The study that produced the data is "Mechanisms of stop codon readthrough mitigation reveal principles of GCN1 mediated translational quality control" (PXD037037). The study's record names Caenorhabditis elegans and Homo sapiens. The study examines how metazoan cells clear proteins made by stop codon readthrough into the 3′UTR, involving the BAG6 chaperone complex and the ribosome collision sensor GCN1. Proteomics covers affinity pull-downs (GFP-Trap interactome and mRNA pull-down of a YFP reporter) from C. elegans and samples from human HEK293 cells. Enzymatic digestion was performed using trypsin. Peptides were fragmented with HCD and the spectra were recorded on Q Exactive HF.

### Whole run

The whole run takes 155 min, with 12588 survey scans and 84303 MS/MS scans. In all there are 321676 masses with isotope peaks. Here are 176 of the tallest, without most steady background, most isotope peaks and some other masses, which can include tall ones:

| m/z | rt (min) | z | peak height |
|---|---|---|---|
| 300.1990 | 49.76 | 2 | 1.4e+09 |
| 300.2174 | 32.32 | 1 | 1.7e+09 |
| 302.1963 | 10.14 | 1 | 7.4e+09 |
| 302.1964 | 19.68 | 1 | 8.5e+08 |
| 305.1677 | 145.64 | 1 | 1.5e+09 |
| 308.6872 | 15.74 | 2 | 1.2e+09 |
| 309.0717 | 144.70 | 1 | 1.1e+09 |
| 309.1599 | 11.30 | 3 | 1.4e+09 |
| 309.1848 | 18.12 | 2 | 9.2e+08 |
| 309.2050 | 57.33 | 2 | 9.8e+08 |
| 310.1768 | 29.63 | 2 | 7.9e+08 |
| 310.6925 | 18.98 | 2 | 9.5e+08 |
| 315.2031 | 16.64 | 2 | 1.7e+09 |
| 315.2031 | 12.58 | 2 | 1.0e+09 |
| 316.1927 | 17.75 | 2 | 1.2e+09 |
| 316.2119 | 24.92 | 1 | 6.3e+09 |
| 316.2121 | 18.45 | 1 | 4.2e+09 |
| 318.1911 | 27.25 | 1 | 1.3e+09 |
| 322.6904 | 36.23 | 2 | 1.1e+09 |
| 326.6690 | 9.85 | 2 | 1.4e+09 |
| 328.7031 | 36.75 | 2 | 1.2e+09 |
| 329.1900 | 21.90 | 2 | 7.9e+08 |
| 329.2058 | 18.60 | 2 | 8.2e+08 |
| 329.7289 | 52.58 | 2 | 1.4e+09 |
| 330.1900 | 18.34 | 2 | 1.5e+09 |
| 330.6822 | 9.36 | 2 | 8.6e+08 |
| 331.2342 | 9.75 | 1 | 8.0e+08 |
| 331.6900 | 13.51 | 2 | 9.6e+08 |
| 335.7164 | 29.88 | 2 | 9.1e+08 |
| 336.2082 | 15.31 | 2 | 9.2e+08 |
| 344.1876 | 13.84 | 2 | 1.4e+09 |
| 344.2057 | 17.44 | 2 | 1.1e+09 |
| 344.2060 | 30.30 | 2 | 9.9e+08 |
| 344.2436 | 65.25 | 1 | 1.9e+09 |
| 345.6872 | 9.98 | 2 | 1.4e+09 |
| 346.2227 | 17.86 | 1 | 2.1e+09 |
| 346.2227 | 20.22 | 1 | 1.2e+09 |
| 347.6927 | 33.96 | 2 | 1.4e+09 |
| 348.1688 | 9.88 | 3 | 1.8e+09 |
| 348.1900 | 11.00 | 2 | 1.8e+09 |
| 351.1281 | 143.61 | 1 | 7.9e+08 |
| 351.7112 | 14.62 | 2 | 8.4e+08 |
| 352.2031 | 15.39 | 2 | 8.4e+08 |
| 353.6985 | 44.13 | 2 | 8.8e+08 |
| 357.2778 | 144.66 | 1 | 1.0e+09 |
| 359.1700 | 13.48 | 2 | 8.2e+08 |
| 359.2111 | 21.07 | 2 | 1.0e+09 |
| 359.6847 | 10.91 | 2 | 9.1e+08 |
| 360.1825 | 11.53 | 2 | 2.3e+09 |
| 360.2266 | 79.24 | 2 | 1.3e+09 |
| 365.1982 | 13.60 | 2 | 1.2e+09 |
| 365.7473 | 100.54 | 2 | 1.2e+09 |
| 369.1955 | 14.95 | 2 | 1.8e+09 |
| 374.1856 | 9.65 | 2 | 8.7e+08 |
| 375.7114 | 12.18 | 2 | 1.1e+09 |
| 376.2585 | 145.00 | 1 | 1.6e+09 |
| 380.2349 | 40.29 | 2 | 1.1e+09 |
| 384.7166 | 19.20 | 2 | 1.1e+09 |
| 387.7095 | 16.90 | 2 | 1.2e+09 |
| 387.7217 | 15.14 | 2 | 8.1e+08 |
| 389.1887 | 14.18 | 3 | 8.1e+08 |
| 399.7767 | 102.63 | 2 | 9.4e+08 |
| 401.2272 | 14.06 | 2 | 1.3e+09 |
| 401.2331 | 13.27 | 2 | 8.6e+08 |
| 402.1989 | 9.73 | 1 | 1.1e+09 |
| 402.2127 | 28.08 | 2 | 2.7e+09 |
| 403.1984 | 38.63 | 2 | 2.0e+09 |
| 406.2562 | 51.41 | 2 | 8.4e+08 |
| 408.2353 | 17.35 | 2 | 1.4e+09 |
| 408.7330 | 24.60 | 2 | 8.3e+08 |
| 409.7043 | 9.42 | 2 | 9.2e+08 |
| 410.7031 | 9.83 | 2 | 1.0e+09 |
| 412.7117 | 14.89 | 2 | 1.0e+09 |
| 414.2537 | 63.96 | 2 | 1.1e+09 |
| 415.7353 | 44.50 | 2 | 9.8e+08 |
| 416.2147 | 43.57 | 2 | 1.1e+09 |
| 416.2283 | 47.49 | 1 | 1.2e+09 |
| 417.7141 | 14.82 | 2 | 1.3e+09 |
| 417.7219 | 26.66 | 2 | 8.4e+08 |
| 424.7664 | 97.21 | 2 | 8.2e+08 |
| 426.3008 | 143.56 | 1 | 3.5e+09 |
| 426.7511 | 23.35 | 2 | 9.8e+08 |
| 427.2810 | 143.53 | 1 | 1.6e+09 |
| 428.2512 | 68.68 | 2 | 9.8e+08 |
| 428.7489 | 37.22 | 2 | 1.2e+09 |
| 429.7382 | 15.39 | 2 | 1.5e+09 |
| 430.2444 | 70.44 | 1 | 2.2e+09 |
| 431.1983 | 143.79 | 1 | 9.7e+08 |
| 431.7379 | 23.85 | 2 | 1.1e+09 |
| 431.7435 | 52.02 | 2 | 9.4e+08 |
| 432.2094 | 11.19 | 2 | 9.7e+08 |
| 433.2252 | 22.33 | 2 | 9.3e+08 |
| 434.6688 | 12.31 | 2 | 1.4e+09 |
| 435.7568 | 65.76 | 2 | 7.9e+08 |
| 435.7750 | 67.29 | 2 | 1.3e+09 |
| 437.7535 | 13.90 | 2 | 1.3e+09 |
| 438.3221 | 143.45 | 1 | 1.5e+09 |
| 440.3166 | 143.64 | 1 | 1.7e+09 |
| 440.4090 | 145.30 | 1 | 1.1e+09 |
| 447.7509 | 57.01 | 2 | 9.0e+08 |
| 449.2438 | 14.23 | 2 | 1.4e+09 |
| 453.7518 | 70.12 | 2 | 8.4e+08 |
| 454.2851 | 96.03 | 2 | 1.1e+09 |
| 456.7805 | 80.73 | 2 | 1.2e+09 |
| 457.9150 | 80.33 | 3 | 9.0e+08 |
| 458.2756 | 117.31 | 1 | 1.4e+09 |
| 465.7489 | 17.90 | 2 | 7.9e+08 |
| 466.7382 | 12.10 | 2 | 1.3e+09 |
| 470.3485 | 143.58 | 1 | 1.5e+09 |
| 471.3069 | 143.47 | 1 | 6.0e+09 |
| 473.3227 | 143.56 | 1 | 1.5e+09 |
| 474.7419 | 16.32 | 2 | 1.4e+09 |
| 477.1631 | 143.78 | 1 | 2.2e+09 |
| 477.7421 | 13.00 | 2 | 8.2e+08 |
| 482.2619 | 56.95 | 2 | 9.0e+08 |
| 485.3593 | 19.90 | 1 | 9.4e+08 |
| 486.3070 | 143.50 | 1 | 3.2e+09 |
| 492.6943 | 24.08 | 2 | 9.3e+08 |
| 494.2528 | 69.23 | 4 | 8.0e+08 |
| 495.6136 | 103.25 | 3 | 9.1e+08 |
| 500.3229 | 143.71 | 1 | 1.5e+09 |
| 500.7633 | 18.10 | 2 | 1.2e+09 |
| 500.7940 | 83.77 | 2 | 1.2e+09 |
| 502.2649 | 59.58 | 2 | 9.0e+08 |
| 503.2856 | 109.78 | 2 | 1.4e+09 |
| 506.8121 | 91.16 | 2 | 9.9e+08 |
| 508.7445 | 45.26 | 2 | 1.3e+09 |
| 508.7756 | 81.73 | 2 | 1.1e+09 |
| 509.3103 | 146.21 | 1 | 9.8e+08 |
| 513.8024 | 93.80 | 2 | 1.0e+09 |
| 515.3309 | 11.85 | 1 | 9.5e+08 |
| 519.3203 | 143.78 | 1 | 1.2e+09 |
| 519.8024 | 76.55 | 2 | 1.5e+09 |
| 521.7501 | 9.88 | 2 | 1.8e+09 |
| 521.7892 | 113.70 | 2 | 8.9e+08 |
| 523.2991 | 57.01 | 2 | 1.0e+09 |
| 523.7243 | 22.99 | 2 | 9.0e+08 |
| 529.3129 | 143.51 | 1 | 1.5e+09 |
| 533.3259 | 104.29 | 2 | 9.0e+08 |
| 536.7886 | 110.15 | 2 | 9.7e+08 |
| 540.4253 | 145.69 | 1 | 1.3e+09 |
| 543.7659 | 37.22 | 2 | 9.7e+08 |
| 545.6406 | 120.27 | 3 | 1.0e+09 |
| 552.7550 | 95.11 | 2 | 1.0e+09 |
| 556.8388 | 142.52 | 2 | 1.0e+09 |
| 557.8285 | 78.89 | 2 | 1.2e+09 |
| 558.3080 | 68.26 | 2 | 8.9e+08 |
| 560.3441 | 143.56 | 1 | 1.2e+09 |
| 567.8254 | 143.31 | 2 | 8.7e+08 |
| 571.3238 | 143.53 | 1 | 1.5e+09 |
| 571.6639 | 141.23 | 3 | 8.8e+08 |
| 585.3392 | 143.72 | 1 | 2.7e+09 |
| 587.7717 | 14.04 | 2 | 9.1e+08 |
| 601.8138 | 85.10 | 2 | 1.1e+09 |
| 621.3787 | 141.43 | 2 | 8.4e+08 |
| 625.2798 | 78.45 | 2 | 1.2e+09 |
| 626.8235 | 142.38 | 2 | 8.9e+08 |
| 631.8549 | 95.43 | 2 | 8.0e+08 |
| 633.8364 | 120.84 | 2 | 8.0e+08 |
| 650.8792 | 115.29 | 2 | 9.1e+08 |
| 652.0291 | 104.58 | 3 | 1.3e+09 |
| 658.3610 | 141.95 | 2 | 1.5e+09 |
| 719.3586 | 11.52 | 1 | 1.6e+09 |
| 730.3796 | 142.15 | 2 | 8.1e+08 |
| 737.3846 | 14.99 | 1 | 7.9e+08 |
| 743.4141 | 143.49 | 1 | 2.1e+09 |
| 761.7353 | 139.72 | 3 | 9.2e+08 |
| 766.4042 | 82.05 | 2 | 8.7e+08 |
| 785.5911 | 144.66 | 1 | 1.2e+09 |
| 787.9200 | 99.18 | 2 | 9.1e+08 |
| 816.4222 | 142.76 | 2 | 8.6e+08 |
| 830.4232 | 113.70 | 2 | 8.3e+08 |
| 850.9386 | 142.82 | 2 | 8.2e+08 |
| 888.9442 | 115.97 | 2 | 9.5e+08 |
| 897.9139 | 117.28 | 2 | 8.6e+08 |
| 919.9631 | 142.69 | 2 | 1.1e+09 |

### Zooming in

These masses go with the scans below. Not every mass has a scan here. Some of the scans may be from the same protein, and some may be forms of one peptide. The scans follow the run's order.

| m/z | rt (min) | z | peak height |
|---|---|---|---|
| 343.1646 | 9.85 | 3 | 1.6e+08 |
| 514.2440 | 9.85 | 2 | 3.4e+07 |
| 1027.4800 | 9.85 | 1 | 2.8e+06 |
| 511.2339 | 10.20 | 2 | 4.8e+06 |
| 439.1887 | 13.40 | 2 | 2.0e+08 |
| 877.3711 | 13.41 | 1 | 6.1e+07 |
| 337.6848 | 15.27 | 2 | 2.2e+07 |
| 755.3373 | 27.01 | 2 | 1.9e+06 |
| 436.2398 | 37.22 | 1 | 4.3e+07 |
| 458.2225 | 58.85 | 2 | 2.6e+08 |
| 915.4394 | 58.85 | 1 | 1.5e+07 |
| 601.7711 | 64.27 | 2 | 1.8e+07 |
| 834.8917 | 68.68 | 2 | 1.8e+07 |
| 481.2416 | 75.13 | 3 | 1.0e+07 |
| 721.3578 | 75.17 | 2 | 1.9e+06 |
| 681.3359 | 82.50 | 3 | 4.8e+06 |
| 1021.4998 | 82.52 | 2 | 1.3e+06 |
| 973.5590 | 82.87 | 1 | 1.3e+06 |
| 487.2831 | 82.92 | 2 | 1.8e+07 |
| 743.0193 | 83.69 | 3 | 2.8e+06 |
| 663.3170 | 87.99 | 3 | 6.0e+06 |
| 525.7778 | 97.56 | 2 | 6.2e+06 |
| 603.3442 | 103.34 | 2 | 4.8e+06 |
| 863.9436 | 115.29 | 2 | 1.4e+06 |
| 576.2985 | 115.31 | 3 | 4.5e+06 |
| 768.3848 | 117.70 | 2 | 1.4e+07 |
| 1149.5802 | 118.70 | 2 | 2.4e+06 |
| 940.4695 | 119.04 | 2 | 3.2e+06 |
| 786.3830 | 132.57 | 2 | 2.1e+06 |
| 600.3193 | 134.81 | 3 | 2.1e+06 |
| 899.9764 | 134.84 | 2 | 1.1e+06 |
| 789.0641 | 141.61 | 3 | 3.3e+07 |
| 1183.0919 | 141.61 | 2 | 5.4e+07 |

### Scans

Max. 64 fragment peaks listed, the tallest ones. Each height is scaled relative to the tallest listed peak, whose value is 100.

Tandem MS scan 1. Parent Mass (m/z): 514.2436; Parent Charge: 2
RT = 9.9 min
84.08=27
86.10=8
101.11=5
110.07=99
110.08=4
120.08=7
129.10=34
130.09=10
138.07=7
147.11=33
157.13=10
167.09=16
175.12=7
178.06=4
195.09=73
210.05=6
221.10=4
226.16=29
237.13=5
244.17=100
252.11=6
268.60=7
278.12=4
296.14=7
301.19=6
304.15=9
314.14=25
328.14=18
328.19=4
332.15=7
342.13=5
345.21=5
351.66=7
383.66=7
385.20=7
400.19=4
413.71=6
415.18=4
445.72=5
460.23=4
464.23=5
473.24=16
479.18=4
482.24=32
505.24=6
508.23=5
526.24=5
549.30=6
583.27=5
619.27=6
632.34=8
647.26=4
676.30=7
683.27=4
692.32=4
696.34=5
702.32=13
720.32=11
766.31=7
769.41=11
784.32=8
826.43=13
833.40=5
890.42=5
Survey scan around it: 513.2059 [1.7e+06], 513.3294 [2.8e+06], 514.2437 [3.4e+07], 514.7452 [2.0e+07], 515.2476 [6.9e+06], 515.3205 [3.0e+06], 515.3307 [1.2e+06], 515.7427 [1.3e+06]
Interpretation: HGHM[Oxidation]GFTPK
Estimated probability: 99%
Alternative assignments: none
Peak labels: immonium K-NH3 = 84.08, immonium K = 101.11, immonium H = 110.07, immonium F = 120.08, y1-H2O = 129.10, y1-NH3 = 130.09, y1 = 147.11, a2 = 167.09, b2 = 195.09, y2-H2O = 226.16, y2 = 244.17, b5++ = 268.60, a3 = 304.15, b3-H2O = 314.14, y3-NH3 = 328.19, b3 = 332.15, y3 = 345.21, b7-H2O++ = 383.66, y8-CH4SO++ = 413.71, b4-CH4SO = 415.18, y8++ = 445.72, b4 = 479.18, p-CH4SO++ = 482.24, p-H2O++ = 505.24, y5 = 549.30, b6-CH4SO = 619.27, y6-CH4SO = 632.34, b6 = 683.27, y6 = 696.34, b7-CH4SO = 720.32, b7-H2O = 766.31, b7 = 784.32, y7 = 833.40, y8 = 890.42

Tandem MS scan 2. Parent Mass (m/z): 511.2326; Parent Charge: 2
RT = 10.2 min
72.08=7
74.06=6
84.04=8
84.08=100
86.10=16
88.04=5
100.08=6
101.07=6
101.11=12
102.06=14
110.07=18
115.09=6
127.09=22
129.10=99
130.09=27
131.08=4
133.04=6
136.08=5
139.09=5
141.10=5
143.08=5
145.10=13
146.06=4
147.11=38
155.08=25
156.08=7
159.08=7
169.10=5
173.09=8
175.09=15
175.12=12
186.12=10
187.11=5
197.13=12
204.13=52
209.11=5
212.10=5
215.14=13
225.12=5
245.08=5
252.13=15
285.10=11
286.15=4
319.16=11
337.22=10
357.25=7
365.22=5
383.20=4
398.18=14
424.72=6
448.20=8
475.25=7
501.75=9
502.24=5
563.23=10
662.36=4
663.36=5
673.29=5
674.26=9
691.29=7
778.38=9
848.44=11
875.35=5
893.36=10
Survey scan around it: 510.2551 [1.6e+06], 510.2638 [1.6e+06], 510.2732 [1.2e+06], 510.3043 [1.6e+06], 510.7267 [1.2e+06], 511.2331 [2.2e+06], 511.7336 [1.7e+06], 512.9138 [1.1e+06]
Interpretation: KW[Oxidation]QDEDGK
Estimated probability: 90%
Alternative assignments: none
Peak labels: immonium E-H2O = 84.04, immonium K-NH3 = 84.08, immonium D = 88.04, immonium Q = 101.07, a1 = 101.11, immonium E = 102.06, y1-H2O = 129.10, y1-NH3 = 130.09, y1 = 147.11, y2-H2O = 186.12, y2-NH3 = 187.11, y2 = 204.13, y3 = 319.16, y4 = 448.20, y5 = 563.23, y6-NH3 = 674.26, y6 = 691.29, b7 = 875.35, y7 = 893.36

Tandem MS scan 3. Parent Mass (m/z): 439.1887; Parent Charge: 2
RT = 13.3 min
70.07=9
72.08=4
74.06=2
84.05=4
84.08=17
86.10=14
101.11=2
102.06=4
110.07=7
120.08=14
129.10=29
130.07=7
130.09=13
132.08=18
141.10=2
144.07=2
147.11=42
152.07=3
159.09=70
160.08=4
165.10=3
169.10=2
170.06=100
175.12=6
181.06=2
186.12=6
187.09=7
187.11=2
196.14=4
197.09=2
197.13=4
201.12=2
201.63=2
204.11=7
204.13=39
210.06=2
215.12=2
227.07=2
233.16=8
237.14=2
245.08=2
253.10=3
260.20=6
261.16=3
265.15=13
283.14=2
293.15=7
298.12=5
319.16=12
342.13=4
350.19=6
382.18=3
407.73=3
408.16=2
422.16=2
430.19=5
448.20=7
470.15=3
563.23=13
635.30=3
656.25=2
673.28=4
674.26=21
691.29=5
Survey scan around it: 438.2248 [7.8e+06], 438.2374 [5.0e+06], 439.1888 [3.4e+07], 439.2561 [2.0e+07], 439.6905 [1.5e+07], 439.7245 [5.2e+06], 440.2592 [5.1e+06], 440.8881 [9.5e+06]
Compared with scan 2, the neutral mass is about 144.09 Da lighter. Shared peaks include scan 2's y1, y2, y3, y4, y5 and y6.
Interpretation: WQDEDGK
Estimated probability: 99%
Alternative assignments: none
Peak labels: immonium E-H2O = 84.05, immonium K-NH3 = 84.08, immonium K = 101.11, immonium E = 102.06, y1-H2O = 129.10, y1-NH3 = 130.09, y1 = 147.11, immonium W = 159.09, y2-H2O = 186.12, y2-NH3 = 187.11, y2 = 204.13, b2-NH3 = 298.12, y3 = 319.16, y4-H2O = 430.19, y4 = 448.20, y5 = 563.23, y6-H2O = 673.28, y6-NH3 = 674.26, y6 = 691.29

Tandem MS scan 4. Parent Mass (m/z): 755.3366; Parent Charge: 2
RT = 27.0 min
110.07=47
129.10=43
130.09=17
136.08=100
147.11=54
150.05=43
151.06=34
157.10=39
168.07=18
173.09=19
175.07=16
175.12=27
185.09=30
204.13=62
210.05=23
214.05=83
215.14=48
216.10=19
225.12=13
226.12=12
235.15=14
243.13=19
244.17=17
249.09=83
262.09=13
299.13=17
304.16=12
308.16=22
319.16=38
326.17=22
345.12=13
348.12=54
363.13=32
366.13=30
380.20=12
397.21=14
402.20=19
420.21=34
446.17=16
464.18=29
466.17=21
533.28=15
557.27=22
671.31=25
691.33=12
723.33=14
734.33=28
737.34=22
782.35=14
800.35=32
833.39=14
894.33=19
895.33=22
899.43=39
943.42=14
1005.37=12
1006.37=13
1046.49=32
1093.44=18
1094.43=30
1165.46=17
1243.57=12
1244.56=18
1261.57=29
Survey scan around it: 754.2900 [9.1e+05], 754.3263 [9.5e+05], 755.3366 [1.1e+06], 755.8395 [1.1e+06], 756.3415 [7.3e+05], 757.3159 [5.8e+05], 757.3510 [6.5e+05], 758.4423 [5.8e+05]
Interpretation: TM[Oxidation]NTFVENHTN[Deamidated]GK
Estimated probability: 99%
Alternative assignments: none
Peak labels: immonium H = 110.07, y1-H2O = 129.10, y1-NH3 = 130.09, y1 = 147.11, b2-CH4SO = 185.09, y2 = 204.13, b2 = 249.09, b3-CH4SO = 299.13, y3 = 319.16, b3-H2O = 345.12, b3 = 363.13, y4-H2O = 402.20, y4 = 420.21, b4-H2O = 446.17, b4 = 464.18, y5 = 557.27, y6 = 671.31, p-CH4SO++ = 723.33, y7-H2O = 782.35, y7 = 800.35, y8 = 899.43, y9 = 1046.49, y11-H2O = 1243.57, y11-NH3 = 1244.56, y11 = 1261.57

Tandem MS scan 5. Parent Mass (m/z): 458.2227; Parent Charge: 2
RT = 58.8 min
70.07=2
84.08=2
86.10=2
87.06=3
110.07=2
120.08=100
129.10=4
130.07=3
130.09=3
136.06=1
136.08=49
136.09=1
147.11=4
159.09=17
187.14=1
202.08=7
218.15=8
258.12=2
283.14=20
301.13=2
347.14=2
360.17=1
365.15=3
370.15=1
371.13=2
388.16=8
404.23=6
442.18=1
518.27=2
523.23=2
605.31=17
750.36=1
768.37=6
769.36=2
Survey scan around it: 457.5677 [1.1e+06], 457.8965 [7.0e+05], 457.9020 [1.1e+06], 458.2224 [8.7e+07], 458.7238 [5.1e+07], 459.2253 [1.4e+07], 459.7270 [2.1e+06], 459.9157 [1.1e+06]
Interpretation: FYSNWAK
Estimated probability: 99%
Alternative assignments: none
Peak labels: immonium K-NH3 = 84.08, immonium N = 87.06, immonium F = 120.08, y1-H2O = 129.10, y1-NH3 = 130.09, immonium Y = 136.08, y1 = 147.11, immonium W = 159.09, SN internal = 202.08, y2 = 218.15, WA internal = 258.12, a2 = 283.14, NW internal = 301.13, YSN-H2O internal = 347.14, YSN internal = 365.15, SNW-H2O internal = 370.15, SNW internal = 388.16, y3 = 404.23, y4 = 518.27, y5 = 605.31, y6-H2O = 750.36, y6 = 768.37

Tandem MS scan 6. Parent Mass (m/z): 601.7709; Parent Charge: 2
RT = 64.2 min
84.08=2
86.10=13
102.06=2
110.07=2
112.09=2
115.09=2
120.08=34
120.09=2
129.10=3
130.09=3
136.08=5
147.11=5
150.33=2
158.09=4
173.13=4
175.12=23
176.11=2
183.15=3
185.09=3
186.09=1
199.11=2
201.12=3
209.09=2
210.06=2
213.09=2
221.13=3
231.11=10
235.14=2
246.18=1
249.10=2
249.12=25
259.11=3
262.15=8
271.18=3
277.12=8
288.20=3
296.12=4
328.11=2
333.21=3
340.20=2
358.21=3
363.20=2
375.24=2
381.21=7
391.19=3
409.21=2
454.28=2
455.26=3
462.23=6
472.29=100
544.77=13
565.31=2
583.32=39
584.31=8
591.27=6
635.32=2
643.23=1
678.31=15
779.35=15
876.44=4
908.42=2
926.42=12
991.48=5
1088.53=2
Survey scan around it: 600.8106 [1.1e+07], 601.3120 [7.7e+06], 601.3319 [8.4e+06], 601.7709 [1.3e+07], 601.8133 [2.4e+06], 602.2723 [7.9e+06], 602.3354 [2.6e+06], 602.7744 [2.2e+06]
Interpretation: EFFTSEAESR
Estimated probability: 99%
Alternative assignments: none
Peak labels: a1 = 102.06, immonium R-NH3 = 112.09, immonium F = 120.08, y1-NH3 = 158.09, y1 = 175.12, a2 = 249.12, b2-H2O = 259.11, y2 = 262.15, b2 = 277.12, y3 = 391.19, y4 = 462.23, y5 = 591.27, y6 = 678.31, y7 = 779.35, y8-H2O = 908.42, y8 = 926.42

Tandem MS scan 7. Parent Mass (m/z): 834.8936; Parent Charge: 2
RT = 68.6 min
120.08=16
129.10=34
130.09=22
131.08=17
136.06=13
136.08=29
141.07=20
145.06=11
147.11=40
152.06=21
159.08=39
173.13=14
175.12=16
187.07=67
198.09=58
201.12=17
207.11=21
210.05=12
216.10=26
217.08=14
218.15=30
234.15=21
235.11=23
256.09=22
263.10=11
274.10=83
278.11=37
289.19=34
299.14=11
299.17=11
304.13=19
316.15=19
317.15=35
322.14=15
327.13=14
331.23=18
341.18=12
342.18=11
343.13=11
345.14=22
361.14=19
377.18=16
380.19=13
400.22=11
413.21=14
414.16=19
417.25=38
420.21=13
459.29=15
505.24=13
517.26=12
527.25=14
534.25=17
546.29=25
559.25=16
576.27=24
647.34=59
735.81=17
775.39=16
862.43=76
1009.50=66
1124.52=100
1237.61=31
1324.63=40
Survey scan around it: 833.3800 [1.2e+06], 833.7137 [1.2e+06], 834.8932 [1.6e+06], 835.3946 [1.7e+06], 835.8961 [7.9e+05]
Interpretation: ASGESLDFSQTEQAAK
Estimated probability: 99%
Alternative assignments: none
Peak labels: immonium F = 120.08, y1-H2O = 129.10, y1-NH3 = 130.09, a2 = 131.08, b2-H2O = 141.07, SG internal = 145.06, y1 = 147.11, b2 = 159.08, GE internal = 187.07, b3-H2O = 198.09, y2-NH3 = 201.12, FS-CO internal = 207.11, b3 = 216.10, ES internal = 217.08, y2 = 218.15, FS internal = 235.11, SGE-H2O internal = 256.09, DF internal = 263.10, SGE internal = 274.10, y3 = 289.19, SLD internal = 316.15, a4 = 317.15, b4-H2O = 327.13, b4 = 345.14, SGES internal = 361.14, b5-H2O = 414.16, y4 = 417.25, b6-H2O = 527.25, y5 = 546.29, y6 = 647.34, y7 = 775.39, y8 = 862.43, y9 = 1009.50, y10 = 1124.52, y11 = 1237.61, y12 = 1324.63

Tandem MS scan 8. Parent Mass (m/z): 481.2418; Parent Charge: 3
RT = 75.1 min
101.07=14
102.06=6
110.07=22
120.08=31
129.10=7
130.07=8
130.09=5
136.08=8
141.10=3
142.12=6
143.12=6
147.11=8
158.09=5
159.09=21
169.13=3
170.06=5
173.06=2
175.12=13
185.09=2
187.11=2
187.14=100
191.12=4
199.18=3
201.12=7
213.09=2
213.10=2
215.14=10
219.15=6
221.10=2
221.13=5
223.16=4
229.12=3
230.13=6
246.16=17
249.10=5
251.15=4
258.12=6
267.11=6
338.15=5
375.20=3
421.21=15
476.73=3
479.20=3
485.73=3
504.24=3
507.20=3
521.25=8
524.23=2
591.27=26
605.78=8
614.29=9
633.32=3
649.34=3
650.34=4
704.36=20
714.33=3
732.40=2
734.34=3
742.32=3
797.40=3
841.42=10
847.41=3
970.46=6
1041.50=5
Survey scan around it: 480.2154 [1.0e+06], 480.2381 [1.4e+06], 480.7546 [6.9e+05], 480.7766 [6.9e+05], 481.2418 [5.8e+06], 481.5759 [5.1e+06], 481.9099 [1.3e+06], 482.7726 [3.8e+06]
Interpretation: TIWAEHLSEEAR
Estimated probability: 99%
Alternative assignments: none
Peak labels: immonium E = 102.06, immonium H = 110.07, y1-NH3 = 158.09, immonium W = 159.09, y1 = 175.12, a2 = 187.14, LS internal = 201.12, b2 = 215.14, HL-CO internal = 223.16, WA-CO internal = 230.13, y2 = 246.16, EH-H2O internal = 249.10, HL internal = 251.15, WA internal = 258.12, EH internal = 267.11, AEH internal = 338.15, y3 = 375.20, y7++ = 421.21, y8-H2O++ = 476.73, y8++ = 485.73, y9++ = 521.25, WAEH internal = 524.23, y5 = 591.27, y10-NH3++ = 605.78, y10++ = 614.29, y6 = 704.36, y7 = 841.42, y8 = 970.46, y9 = 1041.50

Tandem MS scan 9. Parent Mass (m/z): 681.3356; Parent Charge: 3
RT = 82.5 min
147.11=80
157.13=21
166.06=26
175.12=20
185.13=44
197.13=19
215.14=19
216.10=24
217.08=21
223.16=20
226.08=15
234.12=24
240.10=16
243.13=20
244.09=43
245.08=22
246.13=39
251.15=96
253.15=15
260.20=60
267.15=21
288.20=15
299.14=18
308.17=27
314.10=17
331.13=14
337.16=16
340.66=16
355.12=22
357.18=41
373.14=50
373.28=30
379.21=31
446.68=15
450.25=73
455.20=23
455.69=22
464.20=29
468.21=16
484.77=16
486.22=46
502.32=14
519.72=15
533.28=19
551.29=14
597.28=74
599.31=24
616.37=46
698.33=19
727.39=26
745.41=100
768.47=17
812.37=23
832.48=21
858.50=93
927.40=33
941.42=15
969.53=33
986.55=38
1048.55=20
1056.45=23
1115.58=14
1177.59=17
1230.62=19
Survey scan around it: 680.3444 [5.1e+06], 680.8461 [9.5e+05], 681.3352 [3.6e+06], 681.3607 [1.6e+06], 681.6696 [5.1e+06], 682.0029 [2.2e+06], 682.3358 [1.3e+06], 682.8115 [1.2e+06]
Interpretation: LHGAAM[Oxidation]TNDEQLENEIIK
Estimated probability: 99%
Alternative assignments: none
Peak labels: y1 = 147.11, LE-CO internal = 215.14, TN internal = 216.10, DE-CO internal = 217.08, a2 = 223.16, EN-H2O internal = 226.08, LE internal = 243.13, EN internal = 244.09, DE internal = 245.08, b2 = 251.15, y2 = 260.20, b6++ = 299.14, b3 = 308.17, TND internal = 331.13, HGAA internal = 337.16, b7-H2O++ = 340.66, DEQ-H2O internal = 355.12, LEN internal = 357.18, DEQ internal = 373.14, y3 = 373.28, b4 = 379.21, b5 = 450.25, b9-H2O++ = 455.20, b9-NH3++ = 455.69, b9++ = 464.20, y8-H2O++ = 484.77, DEQL internal = 486.22, y4 = 502.32, b10-H2O++ = 519.72, b6-CH4SO = 533.28, b6 = 597.28, y5 = 616.37, b7 = 698.33, y6-H2O = 727.39, y6 = 745.41, b8 = 812.37, y7 = 858.50, b9 = 927.40, y8-NH3 = 969.53, y8 = 986.55, b10 = 1056.45, y9 = 1115.58, y10 = 1230.62

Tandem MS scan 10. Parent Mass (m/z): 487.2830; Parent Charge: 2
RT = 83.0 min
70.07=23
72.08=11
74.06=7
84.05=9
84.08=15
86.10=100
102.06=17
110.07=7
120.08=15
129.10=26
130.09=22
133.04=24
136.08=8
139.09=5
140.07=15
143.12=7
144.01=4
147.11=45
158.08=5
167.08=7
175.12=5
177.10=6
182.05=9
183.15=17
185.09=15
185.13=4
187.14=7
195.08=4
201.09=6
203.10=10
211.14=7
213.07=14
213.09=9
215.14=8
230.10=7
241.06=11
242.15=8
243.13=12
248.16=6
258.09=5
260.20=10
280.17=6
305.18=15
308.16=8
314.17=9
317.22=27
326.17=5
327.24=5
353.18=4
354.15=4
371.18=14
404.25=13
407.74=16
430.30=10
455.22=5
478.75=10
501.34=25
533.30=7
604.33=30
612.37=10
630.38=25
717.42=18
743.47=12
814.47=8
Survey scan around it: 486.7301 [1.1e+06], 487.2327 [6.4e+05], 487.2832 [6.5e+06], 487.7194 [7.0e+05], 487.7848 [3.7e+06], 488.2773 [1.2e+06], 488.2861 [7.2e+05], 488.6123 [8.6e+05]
Interpretation: ETLEAIGIK
Estimated probability: 99%
Alternative assignments: none
Peak labels: immonium T = 74.06, immonium E-H2O = 84.05, immonium K-NH3 = 84.08, immonium L/I = 86.10, a1 = 102.06, y1-H2O = 129.10, y1-NH3 = 130.09, y1 = 147.11, a2 = 203.10, b2-H2O = 213.09, AIG internal = 242.15, y2 = 260.20, LEA internal = 314.17, y3 = 317.22, b3-H2O = 326.17, y4 = 430.30, b4-H2O = 455.22, y5 = 501.34, y6-H2O = 612.37, y6 = 630.38, y7 = 743.47

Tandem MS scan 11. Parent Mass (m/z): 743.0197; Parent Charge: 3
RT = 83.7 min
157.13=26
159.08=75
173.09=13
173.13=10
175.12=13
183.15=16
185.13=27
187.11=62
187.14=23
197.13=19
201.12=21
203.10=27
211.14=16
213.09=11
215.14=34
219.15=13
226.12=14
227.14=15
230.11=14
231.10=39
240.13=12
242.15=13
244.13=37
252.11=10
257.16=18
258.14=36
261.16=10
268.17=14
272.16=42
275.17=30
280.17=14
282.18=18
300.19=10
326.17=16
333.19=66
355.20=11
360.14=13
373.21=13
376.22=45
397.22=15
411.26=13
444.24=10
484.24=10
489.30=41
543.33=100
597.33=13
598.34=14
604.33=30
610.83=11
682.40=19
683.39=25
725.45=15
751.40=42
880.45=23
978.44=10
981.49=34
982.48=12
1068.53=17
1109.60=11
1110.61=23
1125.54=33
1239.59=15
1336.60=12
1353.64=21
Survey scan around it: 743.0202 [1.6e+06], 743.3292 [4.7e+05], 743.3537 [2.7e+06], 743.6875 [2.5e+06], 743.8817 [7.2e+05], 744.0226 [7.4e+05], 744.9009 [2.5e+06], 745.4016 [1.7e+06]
Interpretation: SALTEEGK[Carboxymethyl]NNGSTEFDLTQK
Estimated probability: 70%
Alternative assignments: none
Peak labels: b2 = 159.08, y2-H2O = 257.16, y2-NH3 = 258.14, b3 = 272.16, y2 = 275.17, b4-H2O = 355.20, TEE internal = 360.14, b4 = 373.21, y3 = 376.22, b5-H2O = 484.24, y4 = 489.30, y5 = 604.33, y6 = 751.40, y7 = 880.45, y17++ = 978.44, y8 = 981.49, y9 = 1068.53, y10 = 1125.54, y11 = 1239.59, y12-NH3 = 1336.60, y12 = 1353.64

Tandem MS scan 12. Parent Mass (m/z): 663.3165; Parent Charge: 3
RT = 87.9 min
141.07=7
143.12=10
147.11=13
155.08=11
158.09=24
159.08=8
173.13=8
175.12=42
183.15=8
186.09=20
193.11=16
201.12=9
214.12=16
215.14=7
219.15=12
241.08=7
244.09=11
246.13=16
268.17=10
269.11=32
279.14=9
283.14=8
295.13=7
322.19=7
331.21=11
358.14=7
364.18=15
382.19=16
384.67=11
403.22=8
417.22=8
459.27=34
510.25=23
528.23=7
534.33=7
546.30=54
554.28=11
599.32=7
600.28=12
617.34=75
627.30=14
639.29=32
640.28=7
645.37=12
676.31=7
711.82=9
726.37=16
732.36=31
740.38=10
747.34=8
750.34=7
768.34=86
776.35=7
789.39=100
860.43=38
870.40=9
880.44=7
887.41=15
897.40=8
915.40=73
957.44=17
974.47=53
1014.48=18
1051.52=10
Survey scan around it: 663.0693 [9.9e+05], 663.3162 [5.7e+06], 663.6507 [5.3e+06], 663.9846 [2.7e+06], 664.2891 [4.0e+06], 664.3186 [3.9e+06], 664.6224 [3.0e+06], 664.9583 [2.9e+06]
Interpretation: HMLQEEFVNAGDASGAGVR
Estimated probability: 99%
Alternative assignments: none
Peak labels: AS-H2O internal = 141.07, y1-NH3 = 158.09, AS internal = 159.08, y1 = 175.12, NA internal = 186.09, VN internal = 214.12, AGD internal = 244.09, b2 = 269.11, y3 = 331.21, NAGD internal = 358.14, b3-H2O = 364.18, b3 = 382.19, b6++ = 384.67, y5 = 459.27, b4 = 510.25, y6 = 546.30, b10++ = 600.28, y7 = 617.34, b5 = 639.29, y8 = 732.36, b6 = 768.34, y9 = 789.39, y10 = 860.43, a7 = 887.41, b7-H2O = 897.40, b7 = 915.40, y11-NH3 = 957.44, y11 = 974.47, b8 = 1014.48

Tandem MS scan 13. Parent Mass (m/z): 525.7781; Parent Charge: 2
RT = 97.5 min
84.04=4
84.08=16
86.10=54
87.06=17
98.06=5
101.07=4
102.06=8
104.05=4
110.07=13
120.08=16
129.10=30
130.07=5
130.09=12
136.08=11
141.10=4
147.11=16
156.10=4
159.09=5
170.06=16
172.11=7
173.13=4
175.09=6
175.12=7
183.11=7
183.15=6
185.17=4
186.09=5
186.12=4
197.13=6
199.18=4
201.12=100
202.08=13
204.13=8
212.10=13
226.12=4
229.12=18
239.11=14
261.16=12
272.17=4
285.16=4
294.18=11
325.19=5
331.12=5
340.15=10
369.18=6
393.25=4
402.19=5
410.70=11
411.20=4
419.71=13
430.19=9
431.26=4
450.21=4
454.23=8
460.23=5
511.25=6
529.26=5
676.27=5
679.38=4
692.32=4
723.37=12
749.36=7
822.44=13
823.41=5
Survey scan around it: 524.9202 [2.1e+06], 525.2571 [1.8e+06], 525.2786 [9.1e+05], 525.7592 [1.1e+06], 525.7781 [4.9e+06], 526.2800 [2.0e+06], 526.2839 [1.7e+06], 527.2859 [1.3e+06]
Interpretation: DIVTDNVFK
Estimated probability: 99%
Alternative assignments: none
Peak labels: immonium K-NH3 = 84.08, immonium L/I = 86.10, immonium N = 87.06, immonium F = 120.08, y1-H2O = 129.10, y1-NH3 = 130.09, y1 = 147.11, a2 = 201.12, b2 = 229.12, y2 = 294.18, TDN internal = 331.12, y3 = 393.25, VTDN internal = 430.19, y6 = 723.37, y7 = 822.44

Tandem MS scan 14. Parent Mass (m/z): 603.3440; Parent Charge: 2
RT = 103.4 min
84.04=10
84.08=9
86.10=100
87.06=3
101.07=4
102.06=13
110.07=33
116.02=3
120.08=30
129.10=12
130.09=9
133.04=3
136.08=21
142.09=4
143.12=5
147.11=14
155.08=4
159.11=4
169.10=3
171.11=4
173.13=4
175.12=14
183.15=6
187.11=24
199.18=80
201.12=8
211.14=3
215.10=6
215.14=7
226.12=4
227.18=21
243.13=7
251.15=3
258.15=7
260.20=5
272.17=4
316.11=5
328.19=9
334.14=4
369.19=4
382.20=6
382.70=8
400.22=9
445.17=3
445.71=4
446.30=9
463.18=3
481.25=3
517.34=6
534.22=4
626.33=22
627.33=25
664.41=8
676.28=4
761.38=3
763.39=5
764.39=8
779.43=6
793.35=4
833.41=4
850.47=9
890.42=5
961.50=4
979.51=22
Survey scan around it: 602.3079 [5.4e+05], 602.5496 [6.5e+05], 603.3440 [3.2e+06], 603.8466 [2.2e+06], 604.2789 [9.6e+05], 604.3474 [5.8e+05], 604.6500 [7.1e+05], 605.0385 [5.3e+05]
Interpretation: LIEADFAK[Carboxymethyl]LK
Estimated probability: 75%
Alternative assignments: none
Peak labels: immonium E-H2O = 84.04, immonium K-NH3 = 84.08, immonium L/I = 86.10, immonium E = 102.06, immonium F = 120.08, y1-H2O = 129.10, y1-NH3 = 130.09, y1 = 147.11, a2 = 199.18, IE-CO internal = 215.14, b2 = 227.18, IE internal = 243.13, AK[Carboxymethyl] internal = 258.15, y2 = 260.20, EAD internal = 316.11, ADF internal = 334.14, y3 = 446.30, EADF internal = 463.18, y8-H2O++ = 481.25, y4 = 517.34, y5 = 664.41, y6 = 779.43, y7 = 850.47, y8-H2O = 961.50, y8 = 979.51

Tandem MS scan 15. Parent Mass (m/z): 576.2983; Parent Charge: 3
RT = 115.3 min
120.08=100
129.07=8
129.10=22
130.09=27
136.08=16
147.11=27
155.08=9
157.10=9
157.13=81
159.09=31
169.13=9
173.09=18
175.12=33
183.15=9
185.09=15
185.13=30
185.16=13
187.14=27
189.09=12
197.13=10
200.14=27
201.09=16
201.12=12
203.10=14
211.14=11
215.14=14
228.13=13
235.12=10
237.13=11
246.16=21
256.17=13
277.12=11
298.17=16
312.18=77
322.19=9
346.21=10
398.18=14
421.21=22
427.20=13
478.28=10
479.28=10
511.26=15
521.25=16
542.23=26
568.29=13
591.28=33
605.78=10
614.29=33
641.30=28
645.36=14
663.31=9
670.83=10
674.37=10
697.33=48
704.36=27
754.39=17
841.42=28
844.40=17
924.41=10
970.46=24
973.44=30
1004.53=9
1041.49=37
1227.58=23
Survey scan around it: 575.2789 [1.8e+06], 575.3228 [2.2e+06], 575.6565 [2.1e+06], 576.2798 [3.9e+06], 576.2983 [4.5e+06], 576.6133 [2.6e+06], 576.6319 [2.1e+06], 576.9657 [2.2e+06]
Against scan 8, the neutral mass is about 285.17 Da heavier. Shared peaks include scan 8's y5, y6, y7, y7++, y8, y9, y9++ and y10++.
Interpretation: ALTTIWAEHLSEEAR
Estimated probability: 99%
Alternative assignments: none
Peak labels: a2 = 157.13, immonium W = 159.09, y1 = 175.12, b2 = 185.13, y2 = 246.16, y7++ = 421.21, y9++ = 521.25, y5 = 591.28, y10-NH3++ = 605.78, y10++ = 614.29, y11++ = 670.83, y6 = 704.36, y7 = 841.42, y8 = 970.46, y9 = 1041.49, y10 = 1227.58

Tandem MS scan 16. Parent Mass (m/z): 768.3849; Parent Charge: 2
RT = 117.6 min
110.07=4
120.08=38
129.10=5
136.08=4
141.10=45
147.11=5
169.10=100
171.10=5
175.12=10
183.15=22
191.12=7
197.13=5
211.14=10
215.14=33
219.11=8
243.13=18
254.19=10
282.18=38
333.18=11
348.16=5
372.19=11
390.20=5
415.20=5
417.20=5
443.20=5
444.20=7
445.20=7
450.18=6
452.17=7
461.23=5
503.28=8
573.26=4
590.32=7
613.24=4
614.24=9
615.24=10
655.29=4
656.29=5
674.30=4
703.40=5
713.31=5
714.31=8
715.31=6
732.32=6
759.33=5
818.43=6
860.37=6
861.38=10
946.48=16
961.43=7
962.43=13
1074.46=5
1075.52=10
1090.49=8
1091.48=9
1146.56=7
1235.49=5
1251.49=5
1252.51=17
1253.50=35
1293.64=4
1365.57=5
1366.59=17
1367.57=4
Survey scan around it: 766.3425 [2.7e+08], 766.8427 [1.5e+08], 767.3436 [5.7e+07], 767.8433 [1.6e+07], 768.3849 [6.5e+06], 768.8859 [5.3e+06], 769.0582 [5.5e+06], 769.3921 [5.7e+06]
Interpretation: EIFAEGADLSGIADK
Estimated probability: 99%
Alternative assignments: none
Peak labels: immonium F = 120.08, y1-H2O = 129.10, y1 = 147.11, a2 = 215.14, b2 = 243.13, y3 = 333.18, FAE internal = 348.16, b3-H2O = 372.19, b3 = 390.20, b4 = 461.23, y5 = 503.28, y6 = 590.32, y7 = 703.40, y8 = 818.43, y10 = 946.48, y11 = 1075.52, b11 = 1090.49, y12 = 1146.56, y13 = 1293.64

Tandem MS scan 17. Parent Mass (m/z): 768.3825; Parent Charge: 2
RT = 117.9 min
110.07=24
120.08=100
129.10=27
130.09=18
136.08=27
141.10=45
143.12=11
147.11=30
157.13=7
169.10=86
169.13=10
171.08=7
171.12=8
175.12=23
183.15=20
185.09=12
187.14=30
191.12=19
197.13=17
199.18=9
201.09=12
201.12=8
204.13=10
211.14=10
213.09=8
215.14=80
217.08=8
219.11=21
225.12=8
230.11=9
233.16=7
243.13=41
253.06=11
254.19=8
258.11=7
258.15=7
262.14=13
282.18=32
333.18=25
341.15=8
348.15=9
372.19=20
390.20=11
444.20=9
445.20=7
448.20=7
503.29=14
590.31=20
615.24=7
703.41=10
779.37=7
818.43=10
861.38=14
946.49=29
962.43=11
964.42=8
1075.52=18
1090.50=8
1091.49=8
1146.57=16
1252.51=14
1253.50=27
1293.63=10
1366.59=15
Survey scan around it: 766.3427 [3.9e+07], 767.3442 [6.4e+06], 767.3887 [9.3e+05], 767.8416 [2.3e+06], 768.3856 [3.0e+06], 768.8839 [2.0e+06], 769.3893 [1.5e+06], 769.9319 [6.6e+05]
Same precursor as scan 16 and at about the same time. Shared peaks include scan 16's y5, y6, y7, y8, y10, y11, y12 and y13.
Interpretation: EIFAEGADLSGIADK
Estimated probability: 99%
Alternative assignments: none
Peak labels: immonium F = 120.08, y1-H2O = 129.10, y1-NH3 = 130.09, y1 = 147.11, FA-CO internal = 191.12, AE internal = 201.09, LS internal = 201.12, a2 = 215.14, FA internal = 219.11, b2-H2O = 225.12, b2 = 243.13, AEG internal = 258.11, LSG internal = 258.15, y2 = 262.14, y3 = 333.18, FAE internal = 348.15, b3-H2O = 372.19, b3 = 390.20, y5 = 503.29, y6 = 590.31, y7 = 703.41, y8 = 818.43, y10 = 946.49, y11 = 1075.52, b11 = 1090.50, y12 = 1146.57, y13 = 1293.63

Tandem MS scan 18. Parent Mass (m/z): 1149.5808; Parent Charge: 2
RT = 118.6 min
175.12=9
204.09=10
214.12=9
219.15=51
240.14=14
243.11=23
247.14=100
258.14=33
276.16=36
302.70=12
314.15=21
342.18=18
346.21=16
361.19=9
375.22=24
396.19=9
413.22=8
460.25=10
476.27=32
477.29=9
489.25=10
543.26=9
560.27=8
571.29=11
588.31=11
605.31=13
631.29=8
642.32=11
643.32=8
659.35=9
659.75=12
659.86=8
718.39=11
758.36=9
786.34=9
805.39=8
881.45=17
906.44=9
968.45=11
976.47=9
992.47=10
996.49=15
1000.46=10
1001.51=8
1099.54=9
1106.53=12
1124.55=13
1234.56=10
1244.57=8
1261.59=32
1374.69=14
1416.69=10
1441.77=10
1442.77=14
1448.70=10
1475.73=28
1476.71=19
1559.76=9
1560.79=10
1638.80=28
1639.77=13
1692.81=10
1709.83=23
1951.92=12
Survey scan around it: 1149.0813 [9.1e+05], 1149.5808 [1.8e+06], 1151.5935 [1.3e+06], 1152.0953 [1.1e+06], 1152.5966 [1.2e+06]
Interpretation: VFVNQAYTIHQDYLETVEK selected as M+1
Estimated probability: 99%
Alternative assignments: none
Peak labels: VN internal = 214.12, a2 = 219.15, NQ internal = 243.11, b2 = 247.14, y2-H2O = 258.14, y2 = 276.16, NQA internal = 314.15, VNQ internal = 342.18, b3 = 346.21, FVN internal = 361.19, y3 = 375.22, b4 = 460.25, y4 = 476.27, b5-NH3 = 571.29, b5 = 588.31, y5 = 605.31, y10++ = 631.29, b6-NH3 = 642.32, b6 = 659.35, y6 = 718.39, b7-NH3 = 805.39, y7 = 881.45, b8-NH3 = 906.44, y16++ = 976.47, y8 = 996.49, y18++ = 1099.54, y9-H2O = 1106.53, y9 = 1124.55, y10-NH3 = 1244.57, y10 = 1261.59, y11 = 1374.69, b12 = 1416.69, y12 = 1475.73, y13 = 1638.80, b14 = 1692.81, y14 = 1709.83, y16 = 1951.92

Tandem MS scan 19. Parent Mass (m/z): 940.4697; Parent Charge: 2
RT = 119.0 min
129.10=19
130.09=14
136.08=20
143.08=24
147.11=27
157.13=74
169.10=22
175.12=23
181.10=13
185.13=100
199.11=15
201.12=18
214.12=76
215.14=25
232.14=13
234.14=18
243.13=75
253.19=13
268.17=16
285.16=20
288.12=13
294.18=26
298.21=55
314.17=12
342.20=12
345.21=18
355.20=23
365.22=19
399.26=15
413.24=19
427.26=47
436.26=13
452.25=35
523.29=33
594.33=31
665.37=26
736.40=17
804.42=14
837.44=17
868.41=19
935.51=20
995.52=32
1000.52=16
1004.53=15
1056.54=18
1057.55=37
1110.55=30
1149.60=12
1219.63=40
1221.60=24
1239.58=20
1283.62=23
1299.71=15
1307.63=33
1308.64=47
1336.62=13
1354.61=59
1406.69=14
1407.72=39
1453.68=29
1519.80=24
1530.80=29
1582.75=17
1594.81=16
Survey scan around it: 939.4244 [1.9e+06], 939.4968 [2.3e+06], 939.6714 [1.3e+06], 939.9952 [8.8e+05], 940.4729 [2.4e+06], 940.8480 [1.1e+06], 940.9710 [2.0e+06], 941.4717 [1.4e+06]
Interpretation: AIIEVDEDGTTAAAASAFK
Estimated probability: 99%
Alternative assignments: none
Peak labels: y1-H2O = 129.10, y1-NH3 = 130.09, AA internal = 143.08, y1 = 147.11, a2 = 157.13, b2 = 185.13, AAA internal = 214.12, IE-CO internal = 215.14, IE internal = 243.13, AAAA internal = 285.16, y2 = 294.18, b3 = 298.21, IEV internal = 342.20, y3 = 365.22, a4 = 399.26, b4 = 427.26, y4 = 452.25, y5 = 523.29, y6 = 594.33, y7 = 665.37, y8 = 736.40, y9 = 837.44, y11 = 995.52, y12 = 1110.55, y13 = 1239.58, y14-H2O = 1336.62, y14 = 1354.61, y15 = 1453.68

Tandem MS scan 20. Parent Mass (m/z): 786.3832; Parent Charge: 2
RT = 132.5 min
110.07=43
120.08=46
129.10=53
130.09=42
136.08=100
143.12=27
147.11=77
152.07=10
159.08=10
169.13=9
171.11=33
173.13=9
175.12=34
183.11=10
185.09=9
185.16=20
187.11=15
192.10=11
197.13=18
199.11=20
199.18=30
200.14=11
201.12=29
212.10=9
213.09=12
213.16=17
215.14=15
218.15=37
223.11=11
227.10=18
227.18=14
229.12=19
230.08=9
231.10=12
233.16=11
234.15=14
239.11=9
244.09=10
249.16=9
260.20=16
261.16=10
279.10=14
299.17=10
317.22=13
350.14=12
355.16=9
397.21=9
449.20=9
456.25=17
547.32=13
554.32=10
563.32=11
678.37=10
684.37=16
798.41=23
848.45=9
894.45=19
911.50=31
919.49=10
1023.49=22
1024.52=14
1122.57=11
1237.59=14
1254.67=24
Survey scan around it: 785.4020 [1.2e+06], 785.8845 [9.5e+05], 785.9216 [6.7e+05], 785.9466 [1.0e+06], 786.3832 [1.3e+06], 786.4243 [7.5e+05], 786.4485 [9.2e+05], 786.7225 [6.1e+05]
Interpretation: VAYDVESEAFWVR selected as M+1
Estimated probability: 99%
Alternative assignments: none
Peak labels: immonium F = 120.08, immonium Y = 136.08, a2 = 143.12, b2 = 171.11, y1 = 175.12, AYD internal = 350.14, b4 = 449.20, y5 = 678.37, y7 = 894.45, y8 = 1023.49, y9 = 1122.57, y10 = 1237.59

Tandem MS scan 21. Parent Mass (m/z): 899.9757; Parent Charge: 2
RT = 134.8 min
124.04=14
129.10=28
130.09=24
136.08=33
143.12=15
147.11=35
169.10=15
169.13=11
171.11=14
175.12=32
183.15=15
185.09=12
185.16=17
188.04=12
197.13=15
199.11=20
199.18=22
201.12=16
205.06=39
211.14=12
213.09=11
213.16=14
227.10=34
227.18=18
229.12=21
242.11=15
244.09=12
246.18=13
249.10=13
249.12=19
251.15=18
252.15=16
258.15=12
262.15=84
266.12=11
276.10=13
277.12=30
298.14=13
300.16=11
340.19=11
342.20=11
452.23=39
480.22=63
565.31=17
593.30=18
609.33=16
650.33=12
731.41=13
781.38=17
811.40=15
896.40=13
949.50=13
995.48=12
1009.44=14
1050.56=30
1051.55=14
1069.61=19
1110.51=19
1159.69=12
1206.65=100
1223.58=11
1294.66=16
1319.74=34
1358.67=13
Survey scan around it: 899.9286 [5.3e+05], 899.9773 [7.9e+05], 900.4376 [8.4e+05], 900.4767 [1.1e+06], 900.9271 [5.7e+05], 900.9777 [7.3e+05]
Interpretation: VDQHIGVTFAGLIADSR
Estimated probability: 99%
Alternative assignments: none
Peak labels: y1 = 175.12, GVT internal = 258.15, y2 = 262.15, IAD internal = 300.16, a4 = 452.23, b4 = 480.22, a5 = 565.31, b5 = 593.30, b6 = 650.33, y7 = 731.41, y9 = 949.50, y10 = 1050.56, y12 = 1206.65, y13 = 1319.74

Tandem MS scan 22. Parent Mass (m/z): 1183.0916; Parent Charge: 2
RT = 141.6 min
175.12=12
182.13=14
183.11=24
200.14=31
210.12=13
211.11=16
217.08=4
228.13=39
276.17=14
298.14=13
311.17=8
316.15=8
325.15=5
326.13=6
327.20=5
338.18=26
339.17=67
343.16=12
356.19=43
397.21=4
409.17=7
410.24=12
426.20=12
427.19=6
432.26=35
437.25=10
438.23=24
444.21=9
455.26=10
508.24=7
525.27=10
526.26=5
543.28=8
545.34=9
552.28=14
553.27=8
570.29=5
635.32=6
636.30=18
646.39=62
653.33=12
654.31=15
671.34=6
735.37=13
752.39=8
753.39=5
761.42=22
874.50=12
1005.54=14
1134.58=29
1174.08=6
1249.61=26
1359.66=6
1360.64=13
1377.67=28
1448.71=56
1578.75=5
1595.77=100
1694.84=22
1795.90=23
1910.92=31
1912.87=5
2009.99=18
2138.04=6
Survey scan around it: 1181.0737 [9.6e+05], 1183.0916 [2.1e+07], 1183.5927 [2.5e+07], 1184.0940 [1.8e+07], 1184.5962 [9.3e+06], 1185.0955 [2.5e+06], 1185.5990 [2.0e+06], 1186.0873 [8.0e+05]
Interpretation: QVQVDTVFAQDEMIDTIGVTR
Estimated probability: 99%
Alternative assignments: none
Peak labels: y1 = 175.12, a2 = 200.14, b2-H2O = 210.12, b2-NH3 = 211.11, DT internal = 217.08, b2 = 228.13, y2 = 276.17, VDT-H2O internal = 298.14, VDT internal = 316.15, VQV internal = 327.20, b3-H2O = 338.18, b3-NH3 = 339.17, QVD internal = 343.16, b3 = 356.19, y4 = 432.26, b4-H2O = 437.25, b4-NH3 = 438.23, QVDT internal = 444.21, b4 = 455.26, y5 = 545.34, b5-H2O = 552.28, b5-NH3 = 553.27, b5 = 570.29, y6 = 646.39, b6-H2O = 653.33, b6-NH3 = 654.31, b6 = 671.34, b7-H2O = 752.39, y7 = 761.42, y8 = 874.50, y9 = 1005.54, y10 = 1134.58, p-H2O++ = 1174.08, y11 = 1249.61, y12-H2O = 1359.66, b12 = 1360.64, y12 = 1377.67, y13 = 1448.71, y14-NH3 = 1578.75, y14 = 1595.77, y15 = 1694.84, y16 = 1795.90, y17 = 1910.92, y18 = 2009.99, y19 = 2138.04

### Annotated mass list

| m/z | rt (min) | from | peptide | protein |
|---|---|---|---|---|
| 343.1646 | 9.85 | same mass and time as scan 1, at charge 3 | HGHM[Oxidation]GFTPK | rpl-3 |
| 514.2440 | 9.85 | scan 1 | HGHM[Oxidation]GFTPK | rpl-3 |
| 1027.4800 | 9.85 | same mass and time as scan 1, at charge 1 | HGHM[Oxidation]GFTPK | rpl-3 |
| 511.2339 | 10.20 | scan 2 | KW[Oxidation]QDEDGK | rpl-3 (or a close relative) |
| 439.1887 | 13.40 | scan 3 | WQDEDGK | rpl-3 (or a close relative) |
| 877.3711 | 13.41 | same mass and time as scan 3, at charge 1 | WQDEDGK | rpl-3 (or a close relative) |
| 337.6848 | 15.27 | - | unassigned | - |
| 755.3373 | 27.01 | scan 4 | TM[Oxidation]NTFVENHTN[Deamidated]GK | srp-2 |
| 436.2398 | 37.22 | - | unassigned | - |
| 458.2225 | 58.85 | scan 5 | FYSNWAK | rpl-3 |
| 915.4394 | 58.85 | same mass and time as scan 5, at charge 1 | FYSNWAK | rpl-3 |
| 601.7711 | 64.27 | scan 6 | EFFTSEAESR | srp-2 |
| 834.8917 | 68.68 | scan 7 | ASGESLDFSQTEQAAK | srp-2 |
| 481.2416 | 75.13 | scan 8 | TIWAEHLSEEAR | rpl-3 |
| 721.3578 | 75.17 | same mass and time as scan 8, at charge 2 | TIWAEHLSEEAR | rpl-3 |
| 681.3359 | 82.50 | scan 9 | LHGAAM[Oxidation]TNDEQLENEIIK | lap-1 |
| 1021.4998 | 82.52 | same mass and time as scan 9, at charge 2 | LHGAAM[Oxidation]TNDEQLENEIIK | lap-1 |
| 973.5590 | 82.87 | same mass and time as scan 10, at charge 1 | ETLEAIGIK | srp-2 |
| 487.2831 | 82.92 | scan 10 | ETLEAIGIK | srp-2 |
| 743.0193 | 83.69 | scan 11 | SALTEEGK[Carboxymethyl]NNGSTEFDLTQK (uncertain) | rpl-3, if the peptide is right |
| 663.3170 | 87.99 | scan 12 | HMLQEEFVNAGDASGAGVR | mrps-30 |
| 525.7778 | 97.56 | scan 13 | DIVTDNVFK | dao-5 |
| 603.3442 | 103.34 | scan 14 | LIEADFAK[Carboxymethyl]LK (uncertain) | rpl-3, if the peptide is right |
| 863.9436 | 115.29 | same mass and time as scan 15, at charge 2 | ALTTIWAEHLSEEAR | rpl-3 |
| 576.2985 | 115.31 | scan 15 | ALTTIWAEHLSEEAR | rpl-3 |
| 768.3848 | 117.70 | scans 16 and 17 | EIFAEGADLSGIADK | srp-2 |
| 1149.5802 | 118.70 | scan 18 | VFVNQAYTIHQDYLETVEK selected as M+1 | srp-2 |
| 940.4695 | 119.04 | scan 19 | AIIEVDEDGTTAAAASAFK | srp-2 |
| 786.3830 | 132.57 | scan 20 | VAYDVESEAFWVR selected as M+1 | mrps-30 |
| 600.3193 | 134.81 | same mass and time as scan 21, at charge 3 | VDQHIGVTFAGLIADSR | pas-5 |
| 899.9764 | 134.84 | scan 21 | VDQHIGVTFAGLIADSR | pas-5 |
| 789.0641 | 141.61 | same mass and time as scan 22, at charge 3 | QVQVDTVFAQDEMIDTIGVTR | rpl-3 |
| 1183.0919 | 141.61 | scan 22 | QVQVDTVFAQDEMIDTIGVTR | rpl-3 |

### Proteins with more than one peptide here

- Scans 1, 2, 3, 5, 8, 15 and 22: 7 peptides of Large ribosomal subunit protein uL3 (rpl-3, P50880). These scans cover residues 11-19, 101-115, 118-124, 136-143 and 204-224 of its 401 residues. 2 of the peptides could also come from a close relative. Scans 11 and 14 may belong here too.
- Scans 4, 6, 7, 10, 16, 17, 18 and 19: 7 peptides of Serpin domain-containing protein (srp-2, O17365). These scans cover residues 86-104, 108-136, 176-185, 271-294 and 304-322 of its 359 residues.
- Scans 12 and 20: 2 peptides of Mitochondrial Ribosomal Protein, Small (mrps-30, O61818). These scans cover residues 69-87 and 233-245 of its 523 residues.